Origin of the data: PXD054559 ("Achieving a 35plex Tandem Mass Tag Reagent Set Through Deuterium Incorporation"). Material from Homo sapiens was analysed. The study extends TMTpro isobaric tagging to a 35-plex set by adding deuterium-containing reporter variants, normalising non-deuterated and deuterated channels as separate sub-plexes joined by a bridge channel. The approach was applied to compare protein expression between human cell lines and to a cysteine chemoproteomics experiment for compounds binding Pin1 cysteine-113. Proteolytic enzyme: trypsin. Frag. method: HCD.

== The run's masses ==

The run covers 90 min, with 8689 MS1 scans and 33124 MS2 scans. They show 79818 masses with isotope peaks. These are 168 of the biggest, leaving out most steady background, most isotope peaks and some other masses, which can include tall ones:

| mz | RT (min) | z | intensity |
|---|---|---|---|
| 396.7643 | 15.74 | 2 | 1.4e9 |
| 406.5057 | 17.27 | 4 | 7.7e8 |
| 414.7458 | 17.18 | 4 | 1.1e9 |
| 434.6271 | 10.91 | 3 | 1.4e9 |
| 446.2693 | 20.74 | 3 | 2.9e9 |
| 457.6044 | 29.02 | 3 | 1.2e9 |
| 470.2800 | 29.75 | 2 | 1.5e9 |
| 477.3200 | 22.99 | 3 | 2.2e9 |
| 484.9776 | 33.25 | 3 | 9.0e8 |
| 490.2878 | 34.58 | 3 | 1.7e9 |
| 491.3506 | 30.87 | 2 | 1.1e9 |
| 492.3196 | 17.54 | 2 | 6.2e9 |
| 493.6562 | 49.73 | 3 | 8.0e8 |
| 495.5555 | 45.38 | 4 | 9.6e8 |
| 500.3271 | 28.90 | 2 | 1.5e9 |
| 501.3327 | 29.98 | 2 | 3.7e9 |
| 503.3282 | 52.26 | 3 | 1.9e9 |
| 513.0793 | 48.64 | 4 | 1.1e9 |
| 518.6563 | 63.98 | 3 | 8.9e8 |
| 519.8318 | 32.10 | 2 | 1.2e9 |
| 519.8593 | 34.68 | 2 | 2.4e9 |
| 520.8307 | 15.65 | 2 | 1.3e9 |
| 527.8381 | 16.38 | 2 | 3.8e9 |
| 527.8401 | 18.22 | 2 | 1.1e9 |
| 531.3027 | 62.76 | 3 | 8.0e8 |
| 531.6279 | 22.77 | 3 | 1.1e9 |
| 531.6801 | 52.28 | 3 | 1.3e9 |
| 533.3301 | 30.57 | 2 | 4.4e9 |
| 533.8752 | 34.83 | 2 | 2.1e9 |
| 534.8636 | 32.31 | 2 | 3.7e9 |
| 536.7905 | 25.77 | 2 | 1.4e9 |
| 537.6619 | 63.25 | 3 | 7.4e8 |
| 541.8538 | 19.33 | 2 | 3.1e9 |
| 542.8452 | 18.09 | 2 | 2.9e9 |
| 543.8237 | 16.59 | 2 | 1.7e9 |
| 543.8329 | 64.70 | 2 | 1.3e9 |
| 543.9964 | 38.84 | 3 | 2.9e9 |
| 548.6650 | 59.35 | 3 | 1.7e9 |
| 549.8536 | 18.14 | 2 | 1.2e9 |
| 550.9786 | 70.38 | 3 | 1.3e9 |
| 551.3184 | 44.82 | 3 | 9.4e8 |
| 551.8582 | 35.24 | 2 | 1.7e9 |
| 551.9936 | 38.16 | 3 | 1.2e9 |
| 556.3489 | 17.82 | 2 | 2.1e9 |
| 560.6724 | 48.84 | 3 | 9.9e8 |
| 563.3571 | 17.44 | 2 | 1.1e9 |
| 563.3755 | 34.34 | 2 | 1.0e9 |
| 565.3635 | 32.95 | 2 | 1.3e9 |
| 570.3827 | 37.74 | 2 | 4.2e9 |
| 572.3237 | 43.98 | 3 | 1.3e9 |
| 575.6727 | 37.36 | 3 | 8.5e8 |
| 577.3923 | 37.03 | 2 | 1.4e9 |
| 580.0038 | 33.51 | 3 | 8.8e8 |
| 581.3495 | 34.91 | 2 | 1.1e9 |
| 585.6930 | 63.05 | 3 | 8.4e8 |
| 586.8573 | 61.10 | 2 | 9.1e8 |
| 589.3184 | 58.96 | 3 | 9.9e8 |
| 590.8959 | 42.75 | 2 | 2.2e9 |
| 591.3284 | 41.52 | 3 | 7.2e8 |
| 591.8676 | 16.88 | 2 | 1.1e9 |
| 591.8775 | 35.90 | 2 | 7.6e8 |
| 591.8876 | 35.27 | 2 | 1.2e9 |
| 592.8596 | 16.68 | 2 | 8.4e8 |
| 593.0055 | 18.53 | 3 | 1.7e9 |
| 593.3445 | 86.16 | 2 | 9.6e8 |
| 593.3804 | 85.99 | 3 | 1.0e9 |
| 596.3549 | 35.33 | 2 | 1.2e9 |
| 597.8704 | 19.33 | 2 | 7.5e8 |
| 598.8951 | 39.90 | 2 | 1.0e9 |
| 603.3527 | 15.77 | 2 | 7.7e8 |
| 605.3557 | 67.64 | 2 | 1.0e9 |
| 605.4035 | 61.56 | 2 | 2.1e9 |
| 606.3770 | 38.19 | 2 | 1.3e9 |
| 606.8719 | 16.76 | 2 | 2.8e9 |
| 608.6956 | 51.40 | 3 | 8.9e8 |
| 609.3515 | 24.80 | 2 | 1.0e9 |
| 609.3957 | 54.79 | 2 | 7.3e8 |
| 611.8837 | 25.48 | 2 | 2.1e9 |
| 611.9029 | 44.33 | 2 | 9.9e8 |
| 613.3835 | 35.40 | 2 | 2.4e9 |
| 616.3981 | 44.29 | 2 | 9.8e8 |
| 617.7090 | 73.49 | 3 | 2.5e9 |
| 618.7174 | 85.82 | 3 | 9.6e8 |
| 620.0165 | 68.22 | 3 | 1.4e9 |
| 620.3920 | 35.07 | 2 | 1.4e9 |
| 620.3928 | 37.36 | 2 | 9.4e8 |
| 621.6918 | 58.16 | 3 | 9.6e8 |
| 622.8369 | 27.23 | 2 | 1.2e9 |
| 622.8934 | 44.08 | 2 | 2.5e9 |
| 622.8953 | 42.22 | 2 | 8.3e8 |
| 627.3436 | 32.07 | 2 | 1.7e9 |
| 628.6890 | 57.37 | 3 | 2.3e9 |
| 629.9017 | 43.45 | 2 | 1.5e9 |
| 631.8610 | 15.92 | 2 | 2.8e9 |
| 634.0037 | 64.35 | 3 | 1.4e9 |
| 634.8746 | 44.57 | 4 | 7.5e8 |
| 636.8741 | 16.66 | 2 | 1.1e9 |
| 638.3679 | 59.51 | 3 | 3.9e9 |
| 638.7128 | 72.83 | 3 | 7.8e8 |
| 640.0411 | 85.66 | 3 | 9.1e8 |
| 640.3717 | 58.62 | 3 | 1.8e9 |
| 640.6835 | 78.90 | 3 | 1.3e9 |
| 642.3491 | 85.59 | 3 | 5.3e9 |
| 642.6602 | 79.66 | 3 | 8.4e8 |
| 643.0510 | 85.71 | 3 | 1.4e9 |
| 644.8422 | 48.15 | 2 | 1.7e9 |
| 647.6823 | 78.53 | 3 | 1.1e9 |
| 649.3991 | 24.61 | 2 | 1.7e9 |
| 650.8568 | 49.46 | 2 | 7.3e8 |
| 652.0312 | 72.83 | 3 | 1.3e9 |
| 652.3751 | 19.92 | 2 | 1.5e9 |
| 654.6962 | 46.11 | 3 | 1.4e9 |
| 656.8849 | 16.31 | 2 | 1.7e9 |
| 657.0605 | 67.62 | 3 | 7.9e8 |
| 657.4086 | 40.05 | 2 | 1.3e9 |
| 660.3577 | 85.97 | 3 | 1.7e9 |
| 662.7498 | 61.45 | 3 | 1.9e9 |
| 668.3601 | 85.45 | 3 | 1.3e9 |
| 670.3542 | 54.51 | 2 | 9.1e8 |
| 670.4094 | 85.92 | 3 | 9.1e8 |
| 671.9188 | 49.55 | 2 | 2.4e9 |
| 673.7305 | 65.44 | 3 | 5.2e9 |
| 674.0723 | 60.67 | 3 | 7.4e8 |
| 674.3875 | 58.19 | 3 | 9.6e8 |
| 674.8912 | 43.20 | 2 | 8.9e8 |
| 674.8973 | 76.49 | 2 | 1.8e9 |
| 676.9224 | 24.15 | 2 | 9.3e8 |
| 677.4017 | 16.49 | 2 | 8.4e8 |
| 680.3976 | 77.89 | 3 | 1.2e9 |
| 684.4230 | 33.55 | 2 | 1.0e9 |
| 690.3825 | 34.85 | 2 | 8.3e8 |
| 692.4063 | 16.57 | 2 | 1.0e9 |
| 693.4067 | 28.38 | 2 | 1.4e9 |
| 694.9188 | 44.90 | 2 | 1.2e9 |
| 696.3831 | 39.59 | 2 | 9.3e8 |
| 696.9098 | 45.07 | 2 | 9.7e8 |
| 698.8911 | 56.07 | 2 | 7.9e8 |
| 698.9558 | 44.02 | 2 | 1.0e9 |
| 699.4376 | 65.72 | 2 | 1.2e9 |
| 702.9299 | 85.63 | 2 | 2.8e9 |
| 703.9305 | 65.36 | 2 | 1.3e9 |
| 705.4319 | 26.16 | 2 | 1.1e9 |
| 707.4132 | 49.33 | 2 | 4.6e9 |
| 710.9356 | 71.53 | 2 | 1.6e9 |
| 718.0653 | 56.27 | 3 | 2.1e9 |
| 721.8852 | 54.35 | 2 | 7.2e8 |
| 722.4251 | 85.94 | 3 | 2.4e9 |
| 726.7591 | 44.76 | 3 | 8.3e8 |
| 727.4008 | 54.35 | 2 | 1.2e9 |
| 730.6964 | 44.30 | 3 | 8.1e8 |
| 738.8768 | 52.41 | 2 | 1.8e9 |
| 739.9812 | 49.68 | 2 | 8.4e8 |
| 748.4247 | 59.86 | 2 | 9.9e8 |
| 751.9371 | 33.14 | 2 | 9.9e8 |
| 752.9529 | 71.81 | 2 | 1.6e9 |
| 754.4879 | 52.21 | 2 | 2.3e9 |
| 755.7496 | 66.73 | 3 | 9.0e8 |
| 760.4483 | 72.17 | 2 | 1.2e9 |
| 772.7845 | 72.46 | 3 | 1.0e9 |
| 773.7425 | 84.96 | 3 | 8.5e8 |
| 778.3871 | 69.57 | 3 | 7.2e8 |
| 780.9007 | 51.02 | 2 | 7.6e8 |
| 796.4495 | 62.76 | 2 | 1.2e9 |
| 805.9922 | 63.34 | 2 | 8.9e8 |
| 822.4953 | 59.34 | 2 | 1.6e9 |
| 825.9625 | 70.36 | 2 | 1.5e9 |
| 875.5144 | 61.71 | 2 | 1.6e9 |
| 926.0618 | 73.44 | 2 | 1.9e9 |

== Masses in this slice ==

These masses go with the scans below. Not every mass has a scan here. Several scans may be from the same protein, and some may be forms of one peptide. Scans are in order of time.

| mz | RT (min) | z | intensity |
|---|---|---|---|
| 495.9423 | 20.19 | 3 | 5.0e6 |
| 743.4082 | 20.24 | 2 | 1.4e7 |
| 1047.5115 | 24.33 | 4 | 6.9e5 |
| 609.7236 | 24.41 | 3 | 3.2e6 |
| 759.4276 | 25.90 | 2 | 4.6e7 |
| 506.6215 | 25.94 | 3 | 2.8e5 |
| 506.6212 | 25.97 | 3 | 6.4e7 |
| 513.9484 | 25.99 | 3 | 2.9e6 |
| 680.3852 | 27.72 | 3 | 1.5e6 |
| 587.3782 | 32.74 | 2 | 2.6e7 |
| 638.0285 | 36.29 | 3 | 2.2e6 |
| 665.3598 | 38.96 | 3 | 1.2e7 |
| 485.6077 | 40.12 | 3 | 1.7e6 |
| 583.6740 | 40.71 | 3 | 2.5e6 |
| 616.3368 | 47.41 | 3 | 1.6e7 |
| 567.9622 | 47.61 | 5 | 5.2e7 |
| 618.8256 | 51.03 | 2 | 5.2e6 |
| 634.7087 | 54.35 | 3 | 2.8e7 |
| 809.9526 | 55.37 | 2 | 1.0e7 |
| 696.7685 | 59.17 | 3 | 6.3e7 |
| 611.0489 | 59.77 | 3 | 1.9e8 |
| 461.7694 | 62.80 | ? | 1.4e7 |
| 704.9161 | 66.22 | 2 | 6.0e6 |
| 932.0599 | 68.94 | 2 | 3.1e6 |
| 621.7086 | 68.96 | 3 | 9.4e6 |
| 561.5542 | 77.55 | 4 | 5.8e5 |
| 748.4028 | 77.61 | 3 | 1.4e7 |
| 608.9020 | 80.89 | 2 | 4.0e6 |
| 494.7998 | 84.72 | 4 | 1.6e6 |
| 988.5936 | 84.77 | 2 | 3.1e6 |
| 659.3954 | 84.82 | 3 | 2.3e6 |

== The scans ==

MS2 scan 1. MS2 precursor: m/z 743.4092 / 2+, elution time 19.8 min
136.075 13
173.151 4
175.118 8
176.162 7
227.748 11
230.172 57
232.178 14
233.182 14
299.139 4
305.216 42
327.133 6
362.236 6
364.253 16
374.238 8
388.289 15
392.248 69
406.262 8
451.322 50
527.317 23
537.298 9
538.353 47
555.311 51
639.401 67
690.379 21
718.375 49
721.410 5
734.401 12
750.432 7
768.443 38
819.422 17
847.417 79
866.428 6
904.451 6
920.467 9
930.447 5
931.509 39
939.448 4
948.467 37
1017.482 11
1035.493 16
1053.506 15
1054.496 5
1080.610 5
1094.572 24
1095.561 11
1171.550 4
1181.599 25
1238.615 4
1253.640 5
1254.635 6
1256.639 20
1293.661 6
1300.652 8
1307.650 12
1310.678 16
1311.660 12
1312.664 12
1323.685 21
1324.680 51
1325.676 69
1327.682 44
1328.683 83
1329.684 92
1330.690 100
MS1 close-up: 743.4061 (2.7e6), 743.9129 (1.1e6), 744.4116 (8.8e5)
Assigned peaks:
451.322	y1
538.353	y2
639.401	y3
768.443	y4
931.509	y5
1094.572	y6
392.248	b1
555.311	b2
718.375	b3
847.417	b4
948.467	b5
1035.493	b6
750.432	y4-H2O
537.298	b2-H2O
930.447	b5-H2O
1017.482	b6-H2O
364.253	a1
527.317	a2
690.379	a3
819.422	a4
920.467	a5
734.401	parent-H2O++
299.139	internal YY-CO
327.133	internal YY
136.075	immonium Y
305.216	cleaved tag
First choice: (tmtpro)-SYYETSK(tmtpro) - secure
Source protein: Melanoma-associated antigen D2 (MAGED2, Q9UNF1)

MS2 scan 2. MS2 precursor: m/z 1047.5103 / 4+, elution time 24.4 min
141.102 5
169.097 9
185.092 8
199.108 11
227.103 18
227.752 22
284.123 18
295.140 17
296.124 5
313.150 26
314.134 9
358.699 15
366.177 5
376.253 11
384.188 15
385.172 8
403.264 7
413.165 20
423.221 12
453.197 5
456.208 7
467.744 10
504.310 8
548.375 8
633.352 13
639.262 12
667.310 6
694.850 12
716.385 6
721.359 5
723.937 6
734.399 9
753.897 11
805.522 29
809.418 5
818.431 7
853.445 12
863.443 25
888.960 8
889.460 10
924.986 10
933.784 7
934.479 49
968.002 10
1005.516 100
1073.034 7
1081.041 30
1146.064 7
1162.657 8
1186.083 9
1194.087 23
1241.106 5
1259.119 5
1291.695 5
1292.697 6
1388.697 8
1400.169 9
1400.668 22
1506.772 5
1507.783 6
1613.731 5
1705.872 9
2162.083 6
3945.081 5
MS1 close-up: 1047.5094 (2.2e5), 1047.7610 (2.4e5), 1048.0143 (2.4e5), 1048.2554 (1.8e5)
Assigned peaks:
548.375	y2
805.522	y4
403.264	y4++
1162.657	y7
1291.695	y8
1506.772	y10
753.897	y10++
1705.872	y12
853.445	y12++
888.960	y13++
968.002	y15++
1081.041	y17++
1194.087	y19++
1400.169	y23++
933.784	y23+++
376.253	b1
504.310	b2
633.352	b3
734.399	b4
863.443	b5
934.479	b6
1005.516	b7
1388.697	b11
809.418	y11-NH3++
716.385	b4-H2O
141.102	internal AP-CO
169.097	internal AP
185.092	internal PS
199.108	internal EP-CO
227.103	internal EP
284.123	internal PAD
295.140	internal PSQ-H2O
296.124	internal PES-H2O
313.150	internal PSQ
314.134	internal PES
384.188	internal APSQ
385.172	internal PESA
413.165	internal PADE
453.197	internal EPEP
456.208	internal PESAA
639.262	internal PADEPE
889.460	y13++ M+1
1292.697	y8 M+1
1400.668	y23++ M+1
1507.783	y10 M+1
First choice: (tmtpro)-AQETEAAPSQAPADEPEPESAAAQSQENQDTRPK(tmtpro) - secure
Source protein: Melanoma-associated antigen D2 (MAGED2, Q9UNF1)

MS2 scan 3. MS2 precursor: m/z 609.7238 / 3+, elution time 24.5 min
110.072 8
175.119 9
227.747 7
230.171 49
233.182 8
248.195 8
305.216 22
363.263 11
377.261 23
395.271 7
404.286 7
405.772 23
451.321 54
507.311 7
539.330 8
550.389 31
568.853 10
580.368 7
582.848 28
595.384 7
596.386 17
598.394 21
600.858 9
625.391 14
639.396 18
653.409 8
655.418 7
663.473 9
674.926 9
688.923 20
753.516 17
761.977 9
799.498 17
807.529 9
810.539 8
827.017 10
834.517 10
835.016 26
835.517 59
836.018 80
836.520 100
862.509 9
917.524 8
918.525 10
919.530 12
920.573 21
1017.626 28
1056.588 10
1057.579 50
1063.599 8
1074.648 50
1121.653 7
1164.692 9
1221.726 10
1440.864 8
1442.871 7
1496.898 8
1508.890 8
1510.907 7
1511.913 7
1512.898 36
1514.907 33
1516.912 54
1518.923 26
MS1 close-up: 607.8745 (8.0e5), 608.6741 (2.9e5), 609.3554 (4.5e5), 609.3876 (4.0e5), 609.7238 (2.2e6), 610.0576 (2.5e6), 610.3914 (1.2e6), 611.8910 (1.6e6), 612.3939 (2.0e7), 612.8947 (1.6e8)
Assigned peaks:
451.321	y1
550.389	y2
810.539	y4
405.772	y4++
920.573	b5
1017.626	b6
639.396	b8++
688.923	b9++
305.216	cleaved tag
First choice: (tmtpro)-FVRRGPIFVK(tmtpro) - outside chance / (tmtpro)-FVRRGPFIVK(tmtpro) - outside chance
Source protein: Adenylate cyclase type 3 (ADCY3, O60266), if the peptide is right

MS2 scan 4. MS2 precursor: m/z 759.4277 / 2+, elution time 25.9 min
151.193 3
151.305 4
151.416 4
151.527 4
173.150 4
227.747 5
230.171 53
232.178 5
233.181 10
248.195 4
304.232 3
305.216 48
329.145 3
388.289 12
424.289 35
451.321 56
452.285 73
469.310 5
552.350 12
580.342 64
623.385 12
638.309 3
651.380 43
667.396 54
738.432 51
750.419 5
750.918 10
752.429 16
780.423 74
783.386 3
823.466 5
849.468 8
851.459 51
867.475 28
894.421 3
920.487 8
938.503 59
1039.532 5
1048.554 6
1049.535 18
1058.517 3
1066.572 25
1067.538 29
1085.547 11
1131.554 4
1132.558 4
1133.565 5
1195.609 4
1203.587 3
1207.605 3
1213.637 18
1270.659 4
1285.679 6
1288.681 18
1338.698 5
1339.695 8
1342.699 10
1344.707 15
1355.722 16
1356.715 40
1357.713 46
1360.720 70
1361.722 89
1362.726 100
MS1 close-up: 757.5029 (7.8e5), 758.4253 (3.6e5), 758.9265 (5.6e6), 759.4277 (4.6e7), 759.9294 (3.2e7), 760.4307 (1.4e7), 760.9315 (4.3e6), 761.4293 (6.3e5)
Assigned peaks:
451.321	y1
667.396	y3
738.432	y4
867.475	y5
1066.572	y7
452.285	b1
580.342	b2
651.380	b3
780.423	b4
851.459	b5
1067.538	b7
849.468	y5-H2O
1048.554	y7-H2O
920.487	b6-H2O
424.289	a1
552.350	a2
623.385	a3
752.429	a4
823.466	a5
750.419	parent-H2O++
750.918	parent-NH3++
329.145	internal QAE
305.216	cleaved tag
First choice: (tmtpro)-FQAEASEK(tmtpro) - secure
Source protein: Melanoma-associated antigen D2 (MAGED2, Q9UNF1)

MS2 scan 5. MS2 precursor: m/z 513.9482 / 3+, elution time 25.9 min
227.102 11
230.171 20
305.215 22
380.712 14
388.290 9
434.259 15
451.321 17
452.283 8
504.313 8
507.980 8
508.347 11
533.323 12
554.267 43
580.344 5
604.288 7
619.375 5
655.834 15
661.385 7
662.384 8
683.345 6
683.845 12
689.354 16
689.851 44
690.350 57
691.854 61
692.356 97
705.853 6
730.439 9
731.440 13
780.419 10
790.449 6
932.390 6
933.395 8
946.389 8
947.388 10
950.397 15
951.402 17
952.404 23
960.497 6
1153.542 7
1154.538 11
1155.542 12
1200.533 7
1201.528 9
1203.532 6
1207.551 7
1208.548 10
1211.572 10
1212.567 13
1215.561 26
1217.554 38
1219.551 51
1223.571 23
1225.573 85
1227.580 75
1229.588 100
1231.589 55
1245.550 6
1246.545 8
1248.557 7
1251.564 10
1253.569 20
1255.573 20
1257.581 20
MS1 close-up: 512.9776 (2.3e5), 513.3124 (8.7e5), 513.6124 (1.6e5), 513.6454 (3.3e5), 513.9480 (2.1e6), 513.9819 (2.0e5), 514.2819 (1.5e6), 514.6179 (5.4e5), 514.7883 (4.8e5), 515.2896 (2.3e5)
Assigned peaks: -
First choice: no peptide assigned

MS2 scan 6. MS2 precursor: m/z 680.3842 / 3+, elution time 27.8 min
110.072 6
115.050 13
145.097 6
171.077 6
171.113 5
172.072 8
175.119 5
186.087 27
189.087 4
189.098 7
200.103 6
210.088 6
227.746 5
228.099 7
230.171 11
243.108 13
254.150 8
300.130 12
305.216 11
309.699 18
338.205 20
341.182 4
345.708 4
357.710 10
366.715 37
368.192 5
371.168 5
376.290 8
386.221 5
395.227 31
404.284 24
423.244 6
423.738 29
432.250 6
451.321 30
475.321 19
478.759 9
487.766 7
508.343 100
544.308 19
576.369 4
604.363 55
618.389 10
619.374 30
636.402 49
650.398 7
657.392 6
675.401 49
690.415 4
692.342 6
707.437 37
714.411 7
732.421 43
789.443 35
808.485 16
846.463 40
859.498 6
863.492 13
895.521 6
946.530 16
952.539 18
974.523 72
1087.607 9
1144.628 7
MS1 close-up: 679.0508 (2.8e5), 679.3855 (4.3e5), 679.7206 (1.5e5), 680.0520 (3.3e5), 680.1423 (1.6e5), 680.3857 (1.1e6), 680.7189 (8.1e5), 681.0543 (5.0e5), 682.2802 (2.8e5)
Assigned peaks:
451.321	y1
508.343	y2
636.402	y3
707.437	y4
808.485	y5
895.521	y6
952.539	y7
404.284	b1
475.321	b2
604.363	b3
675.401	b4
732.421	b5
789.443	b6
846.463	b7
974.523	b8
1087.607	b9
1144.628	b10
618.389	y3-H2O
619.374	y3-NH3
690.415	y4-NH3
345.708	y4-NH3++
657.392	b4-H2O
714.411	b5-H2O
376.290	a1
576.369	a3
946.530	a8
115.050	internal GG
171.077	internal ST-H2O
171.113	internal LG
172.072	internal GGG
186.087	internal GQ
189.087	internal ST
200.103	internal AQ
243.108	internal GGQ
300.130	internal GGGQ
305.216	cleaved tag
First choice: (tmtpro)-VAEAGGGQLGSTAQGK(tmtpro) - secure
Source protein: MyoD family inhibitor domain-containing protein (MDFIC, Q9P1T7)

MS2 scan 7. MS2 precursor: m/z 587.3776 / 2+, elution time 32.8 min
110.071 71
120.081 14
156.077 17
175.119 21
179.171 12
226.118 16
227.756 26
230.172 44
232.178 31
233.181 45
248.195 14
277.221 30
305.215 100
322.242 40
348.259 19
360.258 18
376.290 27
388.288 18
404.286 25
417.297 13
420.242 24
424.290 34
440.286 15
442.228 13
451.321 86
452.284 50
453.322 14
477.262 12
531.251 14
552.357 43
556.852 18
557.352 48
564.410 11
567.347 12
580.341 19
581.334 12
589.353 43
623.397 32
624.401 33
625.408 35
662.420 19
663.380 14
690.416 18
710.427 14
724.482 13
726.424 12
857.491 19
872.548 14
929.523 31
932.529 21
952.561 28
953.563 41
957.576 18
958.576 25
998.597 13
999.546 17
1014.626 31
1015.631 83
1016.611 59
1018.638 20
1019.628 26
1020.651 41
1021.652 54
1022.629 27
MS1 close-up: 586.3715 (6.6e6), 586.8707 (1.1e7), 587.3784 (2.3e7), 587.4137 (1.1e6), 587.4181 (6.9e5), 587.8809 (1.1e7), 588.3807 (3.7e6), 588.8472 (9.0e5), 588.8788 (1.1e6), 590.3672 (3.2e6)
Assigned peaks: -
First choice: unassigned

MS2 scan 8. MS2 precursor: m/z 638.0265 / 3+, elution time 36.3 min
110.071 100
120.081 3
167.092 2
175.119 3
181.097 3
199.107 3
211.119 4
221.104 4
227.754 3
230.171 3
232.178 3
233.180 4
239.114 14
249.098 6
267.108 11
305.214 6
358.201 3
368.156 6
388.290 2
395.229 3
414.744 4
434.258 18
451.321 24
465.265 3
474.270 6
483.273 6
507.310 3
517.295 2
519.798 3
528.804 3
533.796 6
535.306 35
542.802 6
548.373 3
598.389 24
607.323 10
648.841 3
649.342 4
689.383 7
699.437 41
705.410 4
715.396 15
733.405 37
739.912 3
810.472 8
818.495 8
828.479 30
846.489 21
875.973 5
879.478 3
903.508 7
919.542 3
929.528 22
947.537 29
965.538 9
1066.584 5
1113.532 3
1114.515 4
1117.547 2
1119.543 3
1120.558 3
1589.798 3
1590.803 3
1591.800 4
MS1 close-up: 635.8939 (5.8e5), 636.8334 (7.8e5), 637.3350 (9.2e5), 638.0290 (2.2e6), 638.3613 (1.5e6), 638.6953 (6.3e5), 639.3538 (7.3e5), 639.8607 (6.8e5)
Assigned peaks:
451.321	y1
598.389	y2
699.437	y3
828.479	y4
414.744	y4++
965.538	y5
483.273	y5++
1066.584	y6
533.796	y6++
689.383	y9++
739.912	y10++
434.258	b1
535.306	b2
733.405	b4
846.489	b5
947.537	b6
542.802	b7++
607.323	b8++
810.472	y4-H2O
474.270	y5-H2O++
517.295	b2-H2O
715.396	b4-H2O
929.528	b6-H2O
648.841	b9-H2O++
507.310	a2
705.410	a4
818.495	a5
919.542	a6
181.097	internal TP-H2O
199.107	internal TP
211.119	internal TH-CO
221.104	internal TH-H2O
239.114	internal TH
249.098	internal HE-H2O
267.108	internal HE
368.156	internal THE
110.071	immonium H
120.081	immonium F
305.214	cleaved tag
649.342	b9-H2O++ M+1
First choice: (tmtpro)-ETPTLTHETFK(tmtpro) - secure
Source protein: Ectonucleoside triphosphate diphosphohydrolase 6 (ENTPD6, O75354)

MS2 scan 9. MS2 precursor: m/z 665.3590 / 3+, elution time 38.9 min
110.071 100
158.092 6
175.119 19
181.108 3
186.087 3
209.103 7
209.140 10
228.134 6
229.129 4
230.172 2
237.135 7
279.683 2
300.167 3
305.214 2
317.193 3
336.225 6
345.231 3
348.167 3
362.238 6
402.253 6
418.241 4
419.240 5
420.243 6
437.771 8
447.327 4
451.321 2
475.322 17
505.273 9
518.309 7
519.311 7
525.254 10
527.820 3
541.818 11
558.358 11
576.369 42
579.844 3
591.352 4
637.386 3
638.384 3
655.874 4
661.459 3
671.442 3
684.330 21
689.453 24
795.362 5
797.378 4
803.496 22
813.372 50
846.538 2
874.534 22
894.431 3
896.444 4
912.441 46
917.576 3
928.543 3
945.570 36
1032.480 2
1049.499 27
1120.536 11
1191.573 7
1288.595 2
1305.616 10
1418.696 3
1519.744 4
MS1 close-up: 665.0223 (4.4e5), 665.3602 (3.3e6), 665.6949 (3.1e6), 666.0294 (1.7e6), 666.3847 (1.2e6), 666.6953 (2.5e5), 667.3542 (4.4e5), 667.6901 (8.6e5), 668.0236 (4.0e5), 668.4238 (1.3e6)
Assigned peaks: -
First choice: unassigned

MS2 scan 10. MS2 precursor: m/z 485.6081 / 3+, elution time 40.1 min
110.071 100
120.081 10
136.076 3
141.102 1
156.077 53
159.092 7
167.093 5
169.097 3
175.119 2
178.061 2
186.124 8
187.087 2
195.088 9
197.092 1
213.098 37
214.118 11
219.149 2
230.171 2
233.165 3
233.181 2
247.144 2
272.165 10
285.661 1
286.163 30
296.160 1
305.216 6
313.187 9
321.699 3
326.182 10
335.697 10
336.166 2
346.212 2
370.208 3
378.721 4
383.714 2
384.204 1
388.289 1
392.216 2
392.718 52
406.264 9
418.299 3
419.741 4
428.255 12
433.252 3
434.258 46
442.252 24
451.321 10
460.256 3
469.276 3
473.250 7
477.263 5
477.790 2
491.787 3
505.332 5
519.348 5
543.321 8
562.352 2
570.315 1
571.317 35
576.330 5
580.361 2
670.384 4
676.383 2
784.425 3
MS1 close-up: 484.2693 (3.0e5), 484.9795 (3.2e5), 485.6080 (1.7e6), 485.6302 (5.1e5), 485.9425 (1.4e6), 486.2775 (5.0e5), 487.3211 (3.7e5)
Assigned peaks:
156.077	y1
213.098	y2
326.182	y3
473.250	y4
434.258	b1
571.317	b2
286.163	b2++
670.384	b3
335.697	b3++
784.425	b4
392.718	b4++
442.252	b5++
491.787	b6++
195.088	y2-H2O
383.714	b4-H2O++
384.204	b4-NH3++
433.252	b5-H2O++
406.264	a1
543.321	a2
186.124	internal VN-CO
214.118	internal VN
219.149	internal VF-CO
247.144	internal VF
313.187	internal VNV
346.212	internal VVF
460.256	internal NVVF
110.071	immonium H
120.081	immonium F
305.216	cleaved tag
First choice: (tmtpro)-EHVNVVFIGH - secure
Source protein: Eukaryotic peptide chain release factor GTP-binding subunit ERF3A (GSPT1, P15170) (or a close relative)

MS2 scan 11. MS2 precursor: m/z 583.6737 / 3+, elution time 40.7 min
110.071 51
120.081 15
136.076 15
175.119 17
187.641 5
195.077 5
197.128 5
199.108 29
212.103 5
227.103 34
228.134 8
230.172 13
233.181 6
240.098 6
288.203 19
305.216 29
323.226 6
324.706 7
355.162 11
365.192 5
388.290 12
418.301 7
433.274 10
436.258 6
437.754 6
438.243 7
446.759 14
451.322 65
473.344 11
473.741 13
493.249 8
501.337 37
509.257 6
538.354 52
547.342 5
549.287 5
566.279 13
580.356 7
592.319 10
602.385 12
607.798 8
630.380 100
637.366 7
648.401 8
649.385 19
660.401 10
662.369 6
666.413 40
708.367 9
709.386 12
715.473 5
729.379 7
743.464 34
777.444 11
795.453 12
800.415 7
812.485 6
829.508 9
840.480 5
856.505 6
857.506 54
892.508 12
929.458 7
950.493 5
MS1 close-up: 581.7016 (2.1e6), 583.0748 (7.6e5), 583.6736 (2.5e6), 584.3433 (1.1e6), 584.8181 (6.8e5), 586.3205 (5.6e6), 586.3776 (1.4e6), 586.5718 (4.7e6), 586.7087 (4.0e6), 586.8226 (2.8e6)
Assigned peaks:
451.322	y1
538.354	y2
666.413	y3
795.453	y4
892.508	y5
446.759	y5++
501.337	b2
630.380	b3
743.464	b4
857.506	b5
648.401	y3-H2O
649.385	y3-NH3
324.706	y3-H2O++
777.444	y4-H2O
437.754	y5-H2O++
438.243	y5-NH3++
840.480	b5-NH3
473.344	a2
602.385	a3
715.473	a4
829.508	a5
199.108	internal PE-CO
212.103	internal NP
227.103	internal PE
228.134	internal LN
355.162	internal PEQ
305.216	cleaved tag
First choice: (tmtpro)-PVELNPEQSK(tmtpro) - secure
Source protein: Isoform 2 of Bromodomain-containing protein 1 (BRD1, O95696-2)

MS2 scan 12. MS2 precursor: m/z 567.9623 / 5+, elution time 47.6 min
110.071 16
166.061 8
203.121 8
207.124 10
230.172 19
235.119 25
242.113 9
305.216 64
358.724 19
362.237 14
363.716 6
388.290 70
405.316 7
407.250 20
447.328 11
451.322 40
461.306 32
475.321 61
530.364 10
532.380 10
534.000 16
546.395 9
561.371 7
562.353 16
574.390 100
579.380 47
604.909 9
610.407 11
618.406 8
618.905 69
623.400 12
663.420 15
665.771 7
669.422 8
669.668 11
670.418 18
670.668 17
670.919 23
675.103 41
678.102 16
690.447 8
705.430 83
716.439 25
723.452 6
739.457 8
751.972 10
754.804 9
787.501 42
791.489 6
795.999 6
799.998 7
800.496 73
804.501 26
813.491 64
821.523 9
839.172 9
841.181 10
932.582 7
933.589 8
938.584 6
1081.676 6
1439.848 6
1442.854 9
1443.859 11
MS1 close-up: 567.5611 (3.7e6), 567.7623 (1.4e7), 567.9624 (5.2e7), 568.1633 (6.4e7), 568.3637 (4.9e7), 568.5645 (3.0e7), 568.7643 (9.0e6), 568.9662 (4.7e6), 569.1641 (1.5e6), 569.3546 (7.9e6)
Assigned peaks:
451.322	y1
579.380	y2
716.439	y3
358.724	y3++
813.491	y4
407.250	y4++
623.400	y5++
751.972	y8++
800.496	y9++
534.000	y9+++
678.102	y10+++
754.804	y12+++
362.237	b1
475.321	b2
574.390	b3
705.430	b4
804.501	b5
618.905	b6++
739.457	b9++
795.999	b10++
675.103	b11+++
561.371	y2-H2O
562.353	y2-NH3
791.489	y9-H2O++
447.328	a2
546.395	a3
207.124	internal PH-CO
235.119	internal PH
242.113	internal PGS
530.364	internal K(tmtpro)P
532.380	internal VK(tmtpro)
663.420	internal MVK(tmtpro)
690.447	internal GSIK(tmtpro)
787.501	internal PGSIK(tmtpro)
110.071	immonium H
305.216	cleaved tag
First choice: (tmtpro)-GLVMVK(tmtpro)PGSIK(tmtpro)PHQK(tmtpro) - secure
Source protein: Elongation factor Tu, mitochondrial (TUFM, P49411)

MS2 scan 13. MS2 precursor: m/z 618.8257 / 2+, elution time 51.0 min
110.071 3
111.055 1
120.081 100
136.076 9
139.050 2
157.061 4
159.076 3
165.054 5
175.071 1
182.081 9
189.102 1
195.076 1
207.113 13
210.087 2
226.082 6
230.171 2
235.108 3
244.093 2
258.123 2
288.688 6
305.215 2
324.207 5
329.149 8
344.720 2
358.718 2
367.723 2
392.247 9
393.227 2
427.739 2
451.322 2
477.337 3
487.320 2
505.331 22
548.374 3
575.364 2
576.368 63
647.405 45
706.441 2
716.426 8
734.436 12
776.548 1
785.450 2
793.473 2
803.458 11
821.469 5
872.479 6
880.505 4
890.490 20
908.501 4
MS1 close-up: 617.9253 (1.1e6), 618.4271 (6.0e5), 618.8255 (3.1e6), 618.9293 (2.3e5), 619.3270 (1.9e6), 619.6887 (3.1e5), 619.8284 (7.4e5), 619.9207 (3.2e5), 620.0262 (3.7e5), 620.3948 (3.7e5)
Assigned peaks:
182.081	y1
329.149	y2
392.247	b1
505.331	b2
576.368	b3
647.405	b4
734.436	b5
821.469	b6
908.501	b7
487.320	b2-H2O
716.426	b5-H2O
803.458	b6-H2O
890.490	b7-H2O
477.337	a2
548.374	a3
706.441	a5
793.473	a6
880.505	a7
157.061	internal SS-H2O
159.076	internal AS
175.071	internal SS
207.113	internal SF-CO
235.108	internal SF
120.081	immonium F
136.076	immonium Y
305.215	cleaved tag
First choice: (tmtpro)-SLAASSSFY - secure
Source protein: Mannosyl-oligosaccharide glucosidase (MOGS, Q13724)

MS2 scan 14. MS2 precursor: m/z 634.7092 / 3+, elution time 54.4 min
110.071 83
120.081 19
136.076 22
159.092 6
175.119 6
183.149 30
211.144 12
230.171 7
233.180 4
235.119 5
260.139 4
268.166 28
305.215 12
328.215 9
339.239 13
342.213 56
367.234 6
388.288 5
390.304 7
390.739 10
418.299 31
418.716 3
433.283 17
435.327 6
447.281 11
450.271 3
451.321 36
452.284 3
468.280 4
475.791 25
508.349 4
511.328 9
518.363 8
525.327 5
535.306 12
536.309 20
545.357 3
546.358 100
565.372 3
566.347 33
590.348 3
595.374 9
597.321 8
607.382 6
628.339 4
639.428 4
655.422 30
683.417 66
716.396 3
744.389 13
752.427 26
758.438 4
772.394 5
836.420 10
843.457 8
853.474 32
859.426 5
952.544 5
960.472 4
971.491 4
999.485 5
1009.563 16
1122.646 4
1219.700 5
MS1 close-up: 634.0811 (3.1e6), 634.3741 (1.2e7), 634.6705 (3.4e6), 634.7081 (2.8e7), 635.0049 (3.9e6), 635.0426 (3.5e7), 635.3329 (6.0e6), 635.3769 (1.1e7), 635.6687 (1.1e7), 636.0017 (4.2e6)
Assigned peaks:
451.321	y1
566.347	y2
752.427	y3
853.474	y4
952.544	y5
1009.563	y6
1122.646	y7
1219.700	y8
418.299	b1
546.358	b2
683.417	b3
342.213	b3++
390.739	b4++
447.281	b5++
475.791	b6++
525.327	b7++
390.304	a1
518.363	a2
655.422	a3
183.149	internal PL-CO
211.144	internal PL
235.119	internal HP
268.166	internal PLG
367.234	internal PLGV
468.280	internal PLGVT
110.071	immonium H
159.092	immonium W
305.215	cleaved tag
First choice: (tmtpro)-LQHPLGVTWDK(tmtpro) - secure
Source protein: NHL repeat-containing protein 2 (NHLRC2, Q8NBF2)

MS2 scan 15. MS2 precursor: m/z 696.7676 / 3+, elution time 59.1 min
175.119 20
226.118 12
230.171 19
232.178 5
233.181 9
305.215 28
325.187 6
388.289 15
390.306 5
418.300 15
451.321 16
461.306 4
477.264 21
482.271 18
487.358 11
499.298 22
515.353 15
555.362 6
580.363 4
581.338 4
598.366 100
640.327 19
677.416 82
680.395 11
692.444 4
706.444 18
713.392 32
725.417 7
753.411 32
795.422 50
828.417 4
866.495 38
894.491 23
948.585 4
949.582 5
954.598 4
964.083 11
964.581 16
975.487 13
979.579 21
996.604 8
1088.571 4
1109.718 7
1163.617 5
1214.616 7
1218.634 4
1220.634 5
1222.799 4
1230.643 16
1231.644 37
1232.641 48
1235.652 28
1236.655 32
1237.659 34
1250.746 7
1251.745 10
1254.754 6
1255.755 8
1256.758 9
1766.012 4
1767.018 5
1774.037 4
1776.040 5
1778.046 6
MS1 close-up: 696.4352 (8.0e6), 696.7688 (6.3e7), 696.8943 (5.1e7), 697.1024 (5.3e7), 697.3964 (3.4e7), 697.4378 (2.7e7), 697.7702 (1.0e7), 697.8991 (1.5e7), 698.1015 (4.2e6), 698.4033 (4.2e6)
Assigned peaks:
451.321	y1
580.363	y2
677.416	y3
1109.718	y4
555.362	y4++
1222.799	y5
477.264	b2
640.327	b3
753.411	b4
866.495	b5
979.579	b6
706.444	b7++
725.417	a4
305.215	cleaved tag
First choice: (tmtpro)-GDYLLLK(tmtpro)PEK(tmtpro) - secure
Source protein: L-2-hydroxyglutarate dehydrogenase, mitochondrial (L2HGDH, Q9H9P8)

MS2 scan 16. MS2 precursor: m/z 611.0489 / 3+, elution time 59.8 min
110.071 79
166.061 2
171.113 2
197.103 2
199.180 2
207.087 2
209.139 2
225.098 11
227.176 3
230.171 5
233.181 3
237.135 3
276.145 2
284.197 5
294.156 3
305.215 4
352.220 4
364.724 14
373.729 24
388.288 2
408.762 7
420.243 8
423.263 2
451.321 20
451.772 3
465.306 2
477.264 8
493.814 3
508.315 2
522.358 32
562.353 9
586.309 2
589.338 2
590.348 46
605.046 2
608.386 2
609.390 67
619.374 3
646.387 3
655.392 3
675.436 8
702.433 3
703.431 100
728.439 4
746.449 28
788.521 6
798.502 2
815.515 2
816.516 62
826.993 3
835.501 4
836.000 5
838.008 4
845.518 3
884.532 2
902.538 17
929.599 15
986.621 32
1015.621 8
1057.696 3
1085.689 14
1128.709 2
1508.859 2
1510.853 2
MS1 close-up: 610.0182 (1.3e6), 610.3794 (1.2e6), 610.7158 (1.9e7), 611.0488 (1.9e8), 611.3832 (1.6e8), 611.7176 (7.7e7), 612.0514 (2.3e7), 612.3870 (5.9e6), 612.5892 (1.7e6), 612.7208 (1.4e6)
Assigned peaks:
451.321	y1
522.358	y2
609.390	y3
746.449	y4
373.729	y4++
845.518	y5
423.263	y5++
902.538	y6
451.772	y6++
1015.621	y7
508.315	y7++
1128.709	y8
420.243	b1
477.264	b2
590.348	b3
703.431	b4
816.516	b5
929.599	b6
986.621	b7
1085.689	b8
655.392	b10++
728.439	y4-H2O
364.724	y4-H2O++
884.532	y6-H2O
798.502	b5-H2O
646.387	b10-H2O++
562.353	a3
675.436	a4
788.521	a5
1057.696	a8
605.046	parent-H2O+++
171.113	internal GL
197.103	internal HS-CO
199.180	internal LL-CO
207.087	internal HS-H2O
209.139	internal VH-CO
225.098	internal HS
227.176	internal LL
237.135	internal VH
284.197	internal GLL
294.156	internal GVH
110.071	immonium H
305.215	cleaved tag
First choice: (tmtpro)-DGLLIIGVHSAK(tmtpro) - secure
Source protein: NHL repeat-containing protein 2 (NHLRC2, Q8NBF2)

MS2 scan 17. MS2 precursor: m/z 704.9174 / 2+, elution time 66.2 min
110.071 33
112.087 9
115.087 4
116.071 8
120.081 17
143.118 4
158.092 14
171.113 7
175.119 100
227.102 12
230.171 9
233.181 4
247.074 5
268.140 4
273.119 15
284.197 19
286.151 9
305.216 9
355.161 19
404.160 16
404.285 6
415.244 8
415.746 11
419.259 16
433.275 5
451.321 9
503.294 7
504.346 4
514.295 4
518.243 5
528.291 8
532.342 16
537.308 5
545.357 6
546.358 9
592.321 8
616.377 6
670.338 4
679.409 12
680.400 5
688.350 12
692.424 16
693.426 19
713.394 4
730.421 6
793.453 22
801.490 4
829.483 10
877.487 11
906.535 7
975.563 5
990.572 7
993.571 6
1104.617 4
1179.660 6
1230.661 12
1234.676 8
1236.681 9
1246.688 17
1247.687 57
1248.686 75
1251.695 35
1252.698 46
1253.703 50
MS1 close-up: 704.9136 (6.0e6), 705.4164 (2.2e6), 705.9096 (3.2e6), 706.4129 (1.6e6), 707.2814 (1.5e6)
Assigned peaks:
175.119	y1
503.294	y4
616.377	y5
730.421	y6
877.487	y7
990.572	y8
419.259	b1
532.342	b2
679.409	b3
793.453	b4
906.535	b5
993.571	b6
158.092	y1-NH3
286.151	y2-NH3
713.394	y6-NH3
975.563	b6-H2O
504.346	a2
112.087	immonium R-NH3
120.081	immonium F
305.216	cleaved tag
First choice: (tmtpro)-NIFNISLQR - secure
Source protein: Arylamine N-acetyltransferase 1 (NAT1, P18440)

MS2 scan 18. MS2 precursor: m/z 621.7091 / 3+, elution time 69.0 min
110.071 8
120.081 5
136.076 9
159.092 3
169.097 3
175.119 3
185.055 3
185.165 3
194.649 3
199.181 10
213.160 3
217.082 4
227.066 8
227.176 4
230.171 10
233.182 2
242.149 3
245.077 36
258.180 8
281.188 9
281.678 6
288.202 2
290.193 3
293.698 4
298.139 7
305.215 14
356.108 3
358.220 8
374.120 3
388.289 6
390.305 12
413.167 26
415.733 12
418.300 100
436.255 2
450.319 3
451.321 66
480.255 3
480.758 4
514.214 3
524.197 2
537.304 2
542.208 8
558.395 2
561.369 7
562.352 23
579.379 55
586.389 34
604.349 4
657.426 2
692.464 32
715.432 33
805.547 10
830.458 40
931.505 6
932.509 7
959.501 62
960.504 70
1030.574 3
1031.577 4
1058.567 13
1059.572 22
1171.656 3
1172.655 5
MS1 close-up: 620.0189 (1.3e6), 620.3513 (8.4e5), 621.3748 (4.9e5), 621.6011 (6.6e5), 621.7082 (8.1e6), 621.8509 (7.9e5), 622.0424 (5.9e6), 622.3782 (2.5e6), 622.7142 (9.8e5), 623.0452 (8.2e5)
Assigned peaks:
451.321	y1
579.379	y2
290.193	y2++
692.464	y3
805.547	y4
418.300	b1
586.389	b3
715.432	b4
830.458	b5
959.501	b6
1058.567	b7
1171.656	b8
561.369	y2-H2O
562.352	y2-NH3
281.678	y2-NH3++
390.305	a1
558.395	a3
931.505	a6
1030.574	a7
169.097	internal PA
185.165	internal VL-CO
199.181	internal LL-CO
213.160	internal VL
217.082	internal ED-CO
227.066	internal ED-H2O
227.176	internal LL
242.149	internal LQ
245.077	internal ED
298.139	internal PAE
356.108	internal EDE-H2O
374.120	internal EDE
413.167	internal PAED
542.208	internal PAEDE
305.215	cleaved tag
960.504	b6 M+1
1031.577	a7 M+1
First choice: (tmtpro)-LPAEDEVLLQK(tmtpro) - secure
Source protein: Serine/threonine-protein phosphatase 2A regulatory subunit B'' subunit gamma (PPP2R3C, Q969Q6)

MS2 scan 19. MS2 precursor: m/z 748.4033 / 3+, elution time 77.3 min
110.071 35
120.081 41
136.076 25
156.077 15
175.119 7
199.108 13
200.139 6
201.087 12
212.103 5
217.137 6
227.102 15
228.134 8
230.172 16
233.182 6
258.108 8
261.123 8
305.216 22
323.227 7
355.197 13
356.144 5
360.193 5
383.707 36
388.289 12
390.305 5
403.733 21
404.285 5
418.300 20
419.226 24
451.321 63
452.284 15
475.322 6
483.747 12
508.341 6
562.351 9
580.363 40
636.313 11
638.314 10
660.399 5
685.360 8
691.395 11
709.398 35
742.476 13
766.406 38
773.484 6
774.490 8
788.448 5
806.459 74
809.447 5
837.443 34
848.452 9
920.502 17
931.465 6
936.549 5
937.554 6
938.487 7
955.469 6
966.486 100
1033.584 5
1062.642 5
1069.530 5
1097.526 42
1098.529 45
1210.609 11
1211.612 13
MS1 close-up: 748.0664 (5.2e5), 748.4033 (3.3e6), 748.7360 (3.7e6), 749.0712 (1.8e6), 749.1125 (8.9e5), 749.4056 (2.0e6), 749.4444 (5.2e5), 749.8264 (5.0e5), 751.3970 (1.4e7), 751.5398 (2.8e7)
Assigned peaks:
451.321	y1
580.363	y2
806.459	y4
403.733	y4++
920.502	y5
1033.584	y6
452.284	b1
766.406	b4
837.443	b5
966.486	b6
1097.526	b7
1210.609	b8
562.351	y2-H2O
691.395	y3-H2O
788.448	y4-H2O
809.447	a5
938.487	a6
1069.530	a7
199.108	internal PE-CO
200.139	internal LN-CO
201.087	internal AE
212.103	internal NP
227.102	internal PE
228.134	internal LN
258.108	internal QE
356.144	internal PEE
120.081	immonium F
305.216	cleaved tag
1098.529	b7 M+1
1211.612	b8 M+1
First choice: (tmtpro)-FQEGAEMLLNPEEK(tmtpro) - secure
Source protein: Zinc finger protein 768 (ZNF768, Q9H5H4)

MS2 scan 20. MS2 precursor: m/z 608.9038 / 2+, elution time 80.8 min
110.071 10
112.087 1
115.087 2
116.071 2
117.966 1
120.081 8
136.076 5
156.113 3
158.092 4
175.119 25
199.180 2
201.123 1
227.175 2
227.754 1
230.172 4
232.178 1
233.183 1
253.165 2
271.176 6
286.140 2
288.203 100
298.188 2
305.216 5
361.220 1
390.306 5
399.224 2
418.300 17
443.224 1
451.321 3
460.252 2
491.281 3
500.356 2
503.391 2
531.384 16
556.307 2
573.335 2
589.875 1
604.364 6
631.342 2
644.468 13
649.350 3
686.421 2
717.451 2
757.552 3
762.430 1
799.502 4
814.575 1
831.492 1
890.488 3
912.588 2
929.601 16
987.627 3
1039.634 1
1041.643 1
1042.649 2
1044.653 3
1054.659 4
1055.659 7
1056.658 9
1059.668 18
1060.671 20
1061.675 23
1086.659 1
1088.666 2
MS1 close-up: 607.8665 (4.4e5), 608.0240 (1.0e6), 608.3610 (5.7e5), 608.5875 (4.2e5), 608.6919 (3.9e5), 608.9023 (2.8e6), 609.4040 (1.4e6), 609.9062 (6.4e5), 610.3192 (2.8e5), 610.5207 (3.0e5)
Assigned peaks:
175.119	y1
288.203	y2
460.252	y4
573.335	y5
686.421	y6
799.502	y7
418.300	b1
531.384	b2
644.468	b3
757.552	b4
814.575	b5
929.601	b6
158.092	y1-NH3
271.176	y2-NH3
443.224	y4-NH3
556.307	y5-NH3
390.306	a1
503.391	a2
199.180	internal II-CO
227.175	internal II
286.140	internal LGD
399.224	internal ILGD
112.087	immonium R-NH3
305.216	cleaved tag
First choice: (tmtpro)-LIILGDIR - secure
Source protein: DNA helicase B (HELB, Q8NG08)

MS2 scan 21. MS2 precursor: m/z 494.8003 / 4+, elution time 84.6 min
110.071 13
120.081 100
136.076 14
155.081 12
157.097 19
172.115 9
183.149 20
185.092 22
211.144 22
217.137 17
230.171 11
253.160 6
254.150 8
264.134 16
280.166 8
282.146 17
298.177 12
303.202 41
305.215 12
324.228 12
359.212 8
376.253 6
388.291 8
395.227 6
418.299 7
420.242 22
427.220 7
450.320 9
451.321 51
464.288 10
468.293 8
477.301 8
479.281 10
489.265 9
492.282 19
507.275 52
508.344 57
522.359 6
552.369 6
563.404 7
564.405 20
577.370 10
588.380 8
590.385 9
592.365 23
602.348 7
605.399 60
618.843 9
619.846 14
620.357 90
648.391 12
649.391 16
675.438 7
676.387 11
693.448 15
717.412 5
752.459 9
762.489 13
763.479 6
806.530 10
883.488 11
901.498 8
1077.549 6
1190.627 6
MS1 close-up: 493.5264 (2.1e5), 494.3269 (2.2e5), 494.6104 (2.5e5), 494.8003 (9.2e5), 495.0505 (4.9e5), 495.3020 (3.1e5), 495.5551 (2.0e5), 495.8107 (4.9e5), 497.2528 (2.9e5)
Assigned peaks:
451.321	y1
508.344	y2
605.399	y3
303.202	y3++
752.459	y4
420.242	b1
507.275	b2
620.357	b3
717.412	b4
901.498	b6
489.265	b2-H2O
602.348	b3-H2O
883.488	b6-H2O
479.281	a2
592.365	a3
155.081	internal PG
157.097	internal PS-CO
183.149	internal LP-CO
185.092	internal PS
211.144	internal LP
264.134	internal PPS-H2O
280.166	internal SLP-H2O
282.146	internal PPS
298.177	internal SLP
324.228	internal PLL
395.227	internal SLPP
492.282	internal PPSPL
120.081	immonium F
305.215	cleaved tag
First choice: (tmtpro)-DSLPPSPLLFPGK(tmtpro) - secure
Source protein: NHL repeat-containing protein 2 (NHLRC2, Q8NBF2)

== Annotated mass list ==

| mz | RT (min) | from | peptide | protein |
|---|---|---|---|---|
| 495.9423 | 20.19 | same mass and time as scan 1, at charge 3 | (tmtpro)-SYYETSK(tmtpro) | MAGED2 |
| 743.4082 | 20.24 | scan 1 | (tmtpro)-SYYETSK(tmtpro) | MAGED2 |
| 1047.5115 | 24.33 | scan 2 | (tmtpro)-AQETEAAPSQAPADEPEPESAAAQSQENQDTRPK(tmtpro) | MAGED2 |
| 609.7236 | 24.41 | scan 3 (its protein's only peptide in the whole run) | (tmtpro)-FVRRGPIFVK(tmtpro) (only a guess) | ADCY3, if the peptide is right (rests on one peptide) |
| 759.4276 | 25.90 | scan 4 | (tmtpro)-FQAEASEK(tmtpro) | MAGED2 |
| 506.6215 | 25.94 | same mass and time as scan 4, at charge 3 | (tmtpro)-FQAEASEK(tmtpro) | MAGED2 |
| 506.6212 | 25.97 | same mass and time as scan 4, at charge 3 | (tmtpro)-FQAEASEK(tmtpro) | MAGED2 |
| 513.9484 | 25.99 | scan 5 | unknown | - |
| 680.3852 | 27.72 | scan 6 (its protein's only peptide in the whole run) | (tmtpro)-VAEAGGGQLGSTAQGK(tmtpro) | MDFIC (rests on one peptide) |
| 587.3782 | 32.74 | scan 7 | unknown | - |
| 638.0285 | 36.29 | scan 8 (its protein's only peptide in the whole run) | (tmtpro)-ETPTLTHETFK(tmtpro) | ENTPD6 (rests on one peptide) |
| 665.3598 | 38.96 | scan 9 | unknown | - |
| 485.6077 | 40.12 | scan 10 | (tmtpro)-EHVNVVFIGH | GSPT1 (or a close relative) |
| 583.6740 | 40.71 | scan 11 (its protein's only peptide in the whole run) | (tmtpro)-PVELNPEQSK(tmtpro) | BRD1 (rests on one peptide) |
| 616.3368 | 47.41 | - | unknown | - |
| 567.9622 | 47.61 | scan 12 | (tmtpro)-GLVMVK(tmtpro)PGSIK(tmtpro)PHQK(tmtpro) | TUFM |
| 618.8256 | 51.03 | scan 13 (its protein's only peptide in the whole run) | (tmtpro)-SLAASSSFY | MOGS (rests on one peptide) |
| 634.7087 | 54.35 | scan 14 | (tmtpro)-LQHPLGVTWDK(tmtpro) | NHLRC2 |
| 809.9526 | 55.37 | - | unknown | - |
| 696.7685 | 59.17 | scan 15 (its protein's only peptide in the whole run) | (tmtpro)-GDYLLLK(tmtpro)PEK(tmtpro) | L2HGDH (rests on one peptide) |
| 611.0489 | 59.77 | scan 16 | (tmtpro)-DGLLIIGVHSAK(tmtpro) | NHLRC2 |
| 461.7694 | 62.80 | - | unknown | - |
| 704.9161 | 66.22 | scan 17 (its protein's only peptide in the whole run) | (tmtpro)-NIFNISLQR | NAT1 (rests on one peptide) |
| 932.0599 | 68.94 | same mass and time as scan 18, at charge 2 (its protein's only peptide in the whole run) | (tmtpro)-LPAEDEVLLQK(tmtpro) | PPP2R3C (rests on one peptide) |
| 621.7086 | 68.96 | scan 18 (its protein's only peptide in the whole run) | (tmtpro)-LPAEDEVLLQK(tmtpro) | PPP2R3C (rests on one peptide) |
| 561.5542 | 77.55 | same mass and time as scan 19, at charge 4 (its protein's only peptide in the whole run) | (tmtpro)-FQEGAEMLLNPEEK(tmtpro) | ZNF768 (rests on one peptide) |
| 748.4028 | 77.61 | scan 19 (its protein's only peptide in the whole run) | (tmtpro)-FQEGAEMLLNPEEK(tmtpro) | ZNF768 (rests on one peptide) |
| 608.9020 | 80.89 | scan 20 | (tmtpro)-LIILGDIR | HELB |
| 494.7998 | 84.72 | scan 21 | (tmtpro)-DSLPPSPLLFPGK(tmtpro) | NHLRC2 |
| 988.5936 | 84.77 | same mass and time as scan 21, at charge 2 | (tmtpro)-DSLPPSPLLFPGK(tmtpro) | NHLRC2 |
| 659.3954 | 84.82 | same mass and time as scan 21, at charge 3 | (tmtpro)-DSLPPSPLLFPGK(tmtpro) | NHLRC2 |

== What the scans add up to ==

- Scans 1, 2 and 4: 3 peptides of Melanoma-associated antigen D2 (MAGED2, Q9UNF1). These scans cover residues 14-21, 138-171 and 447-453 of its 606 residues.
- Scans 14, 16 and 21: 3 peptides of NHL repeat-containing protein 2 (NHLRC2, Q8NBF2). These scans cover residues 111-122, 216-228 and 474-484 of its 726 residues.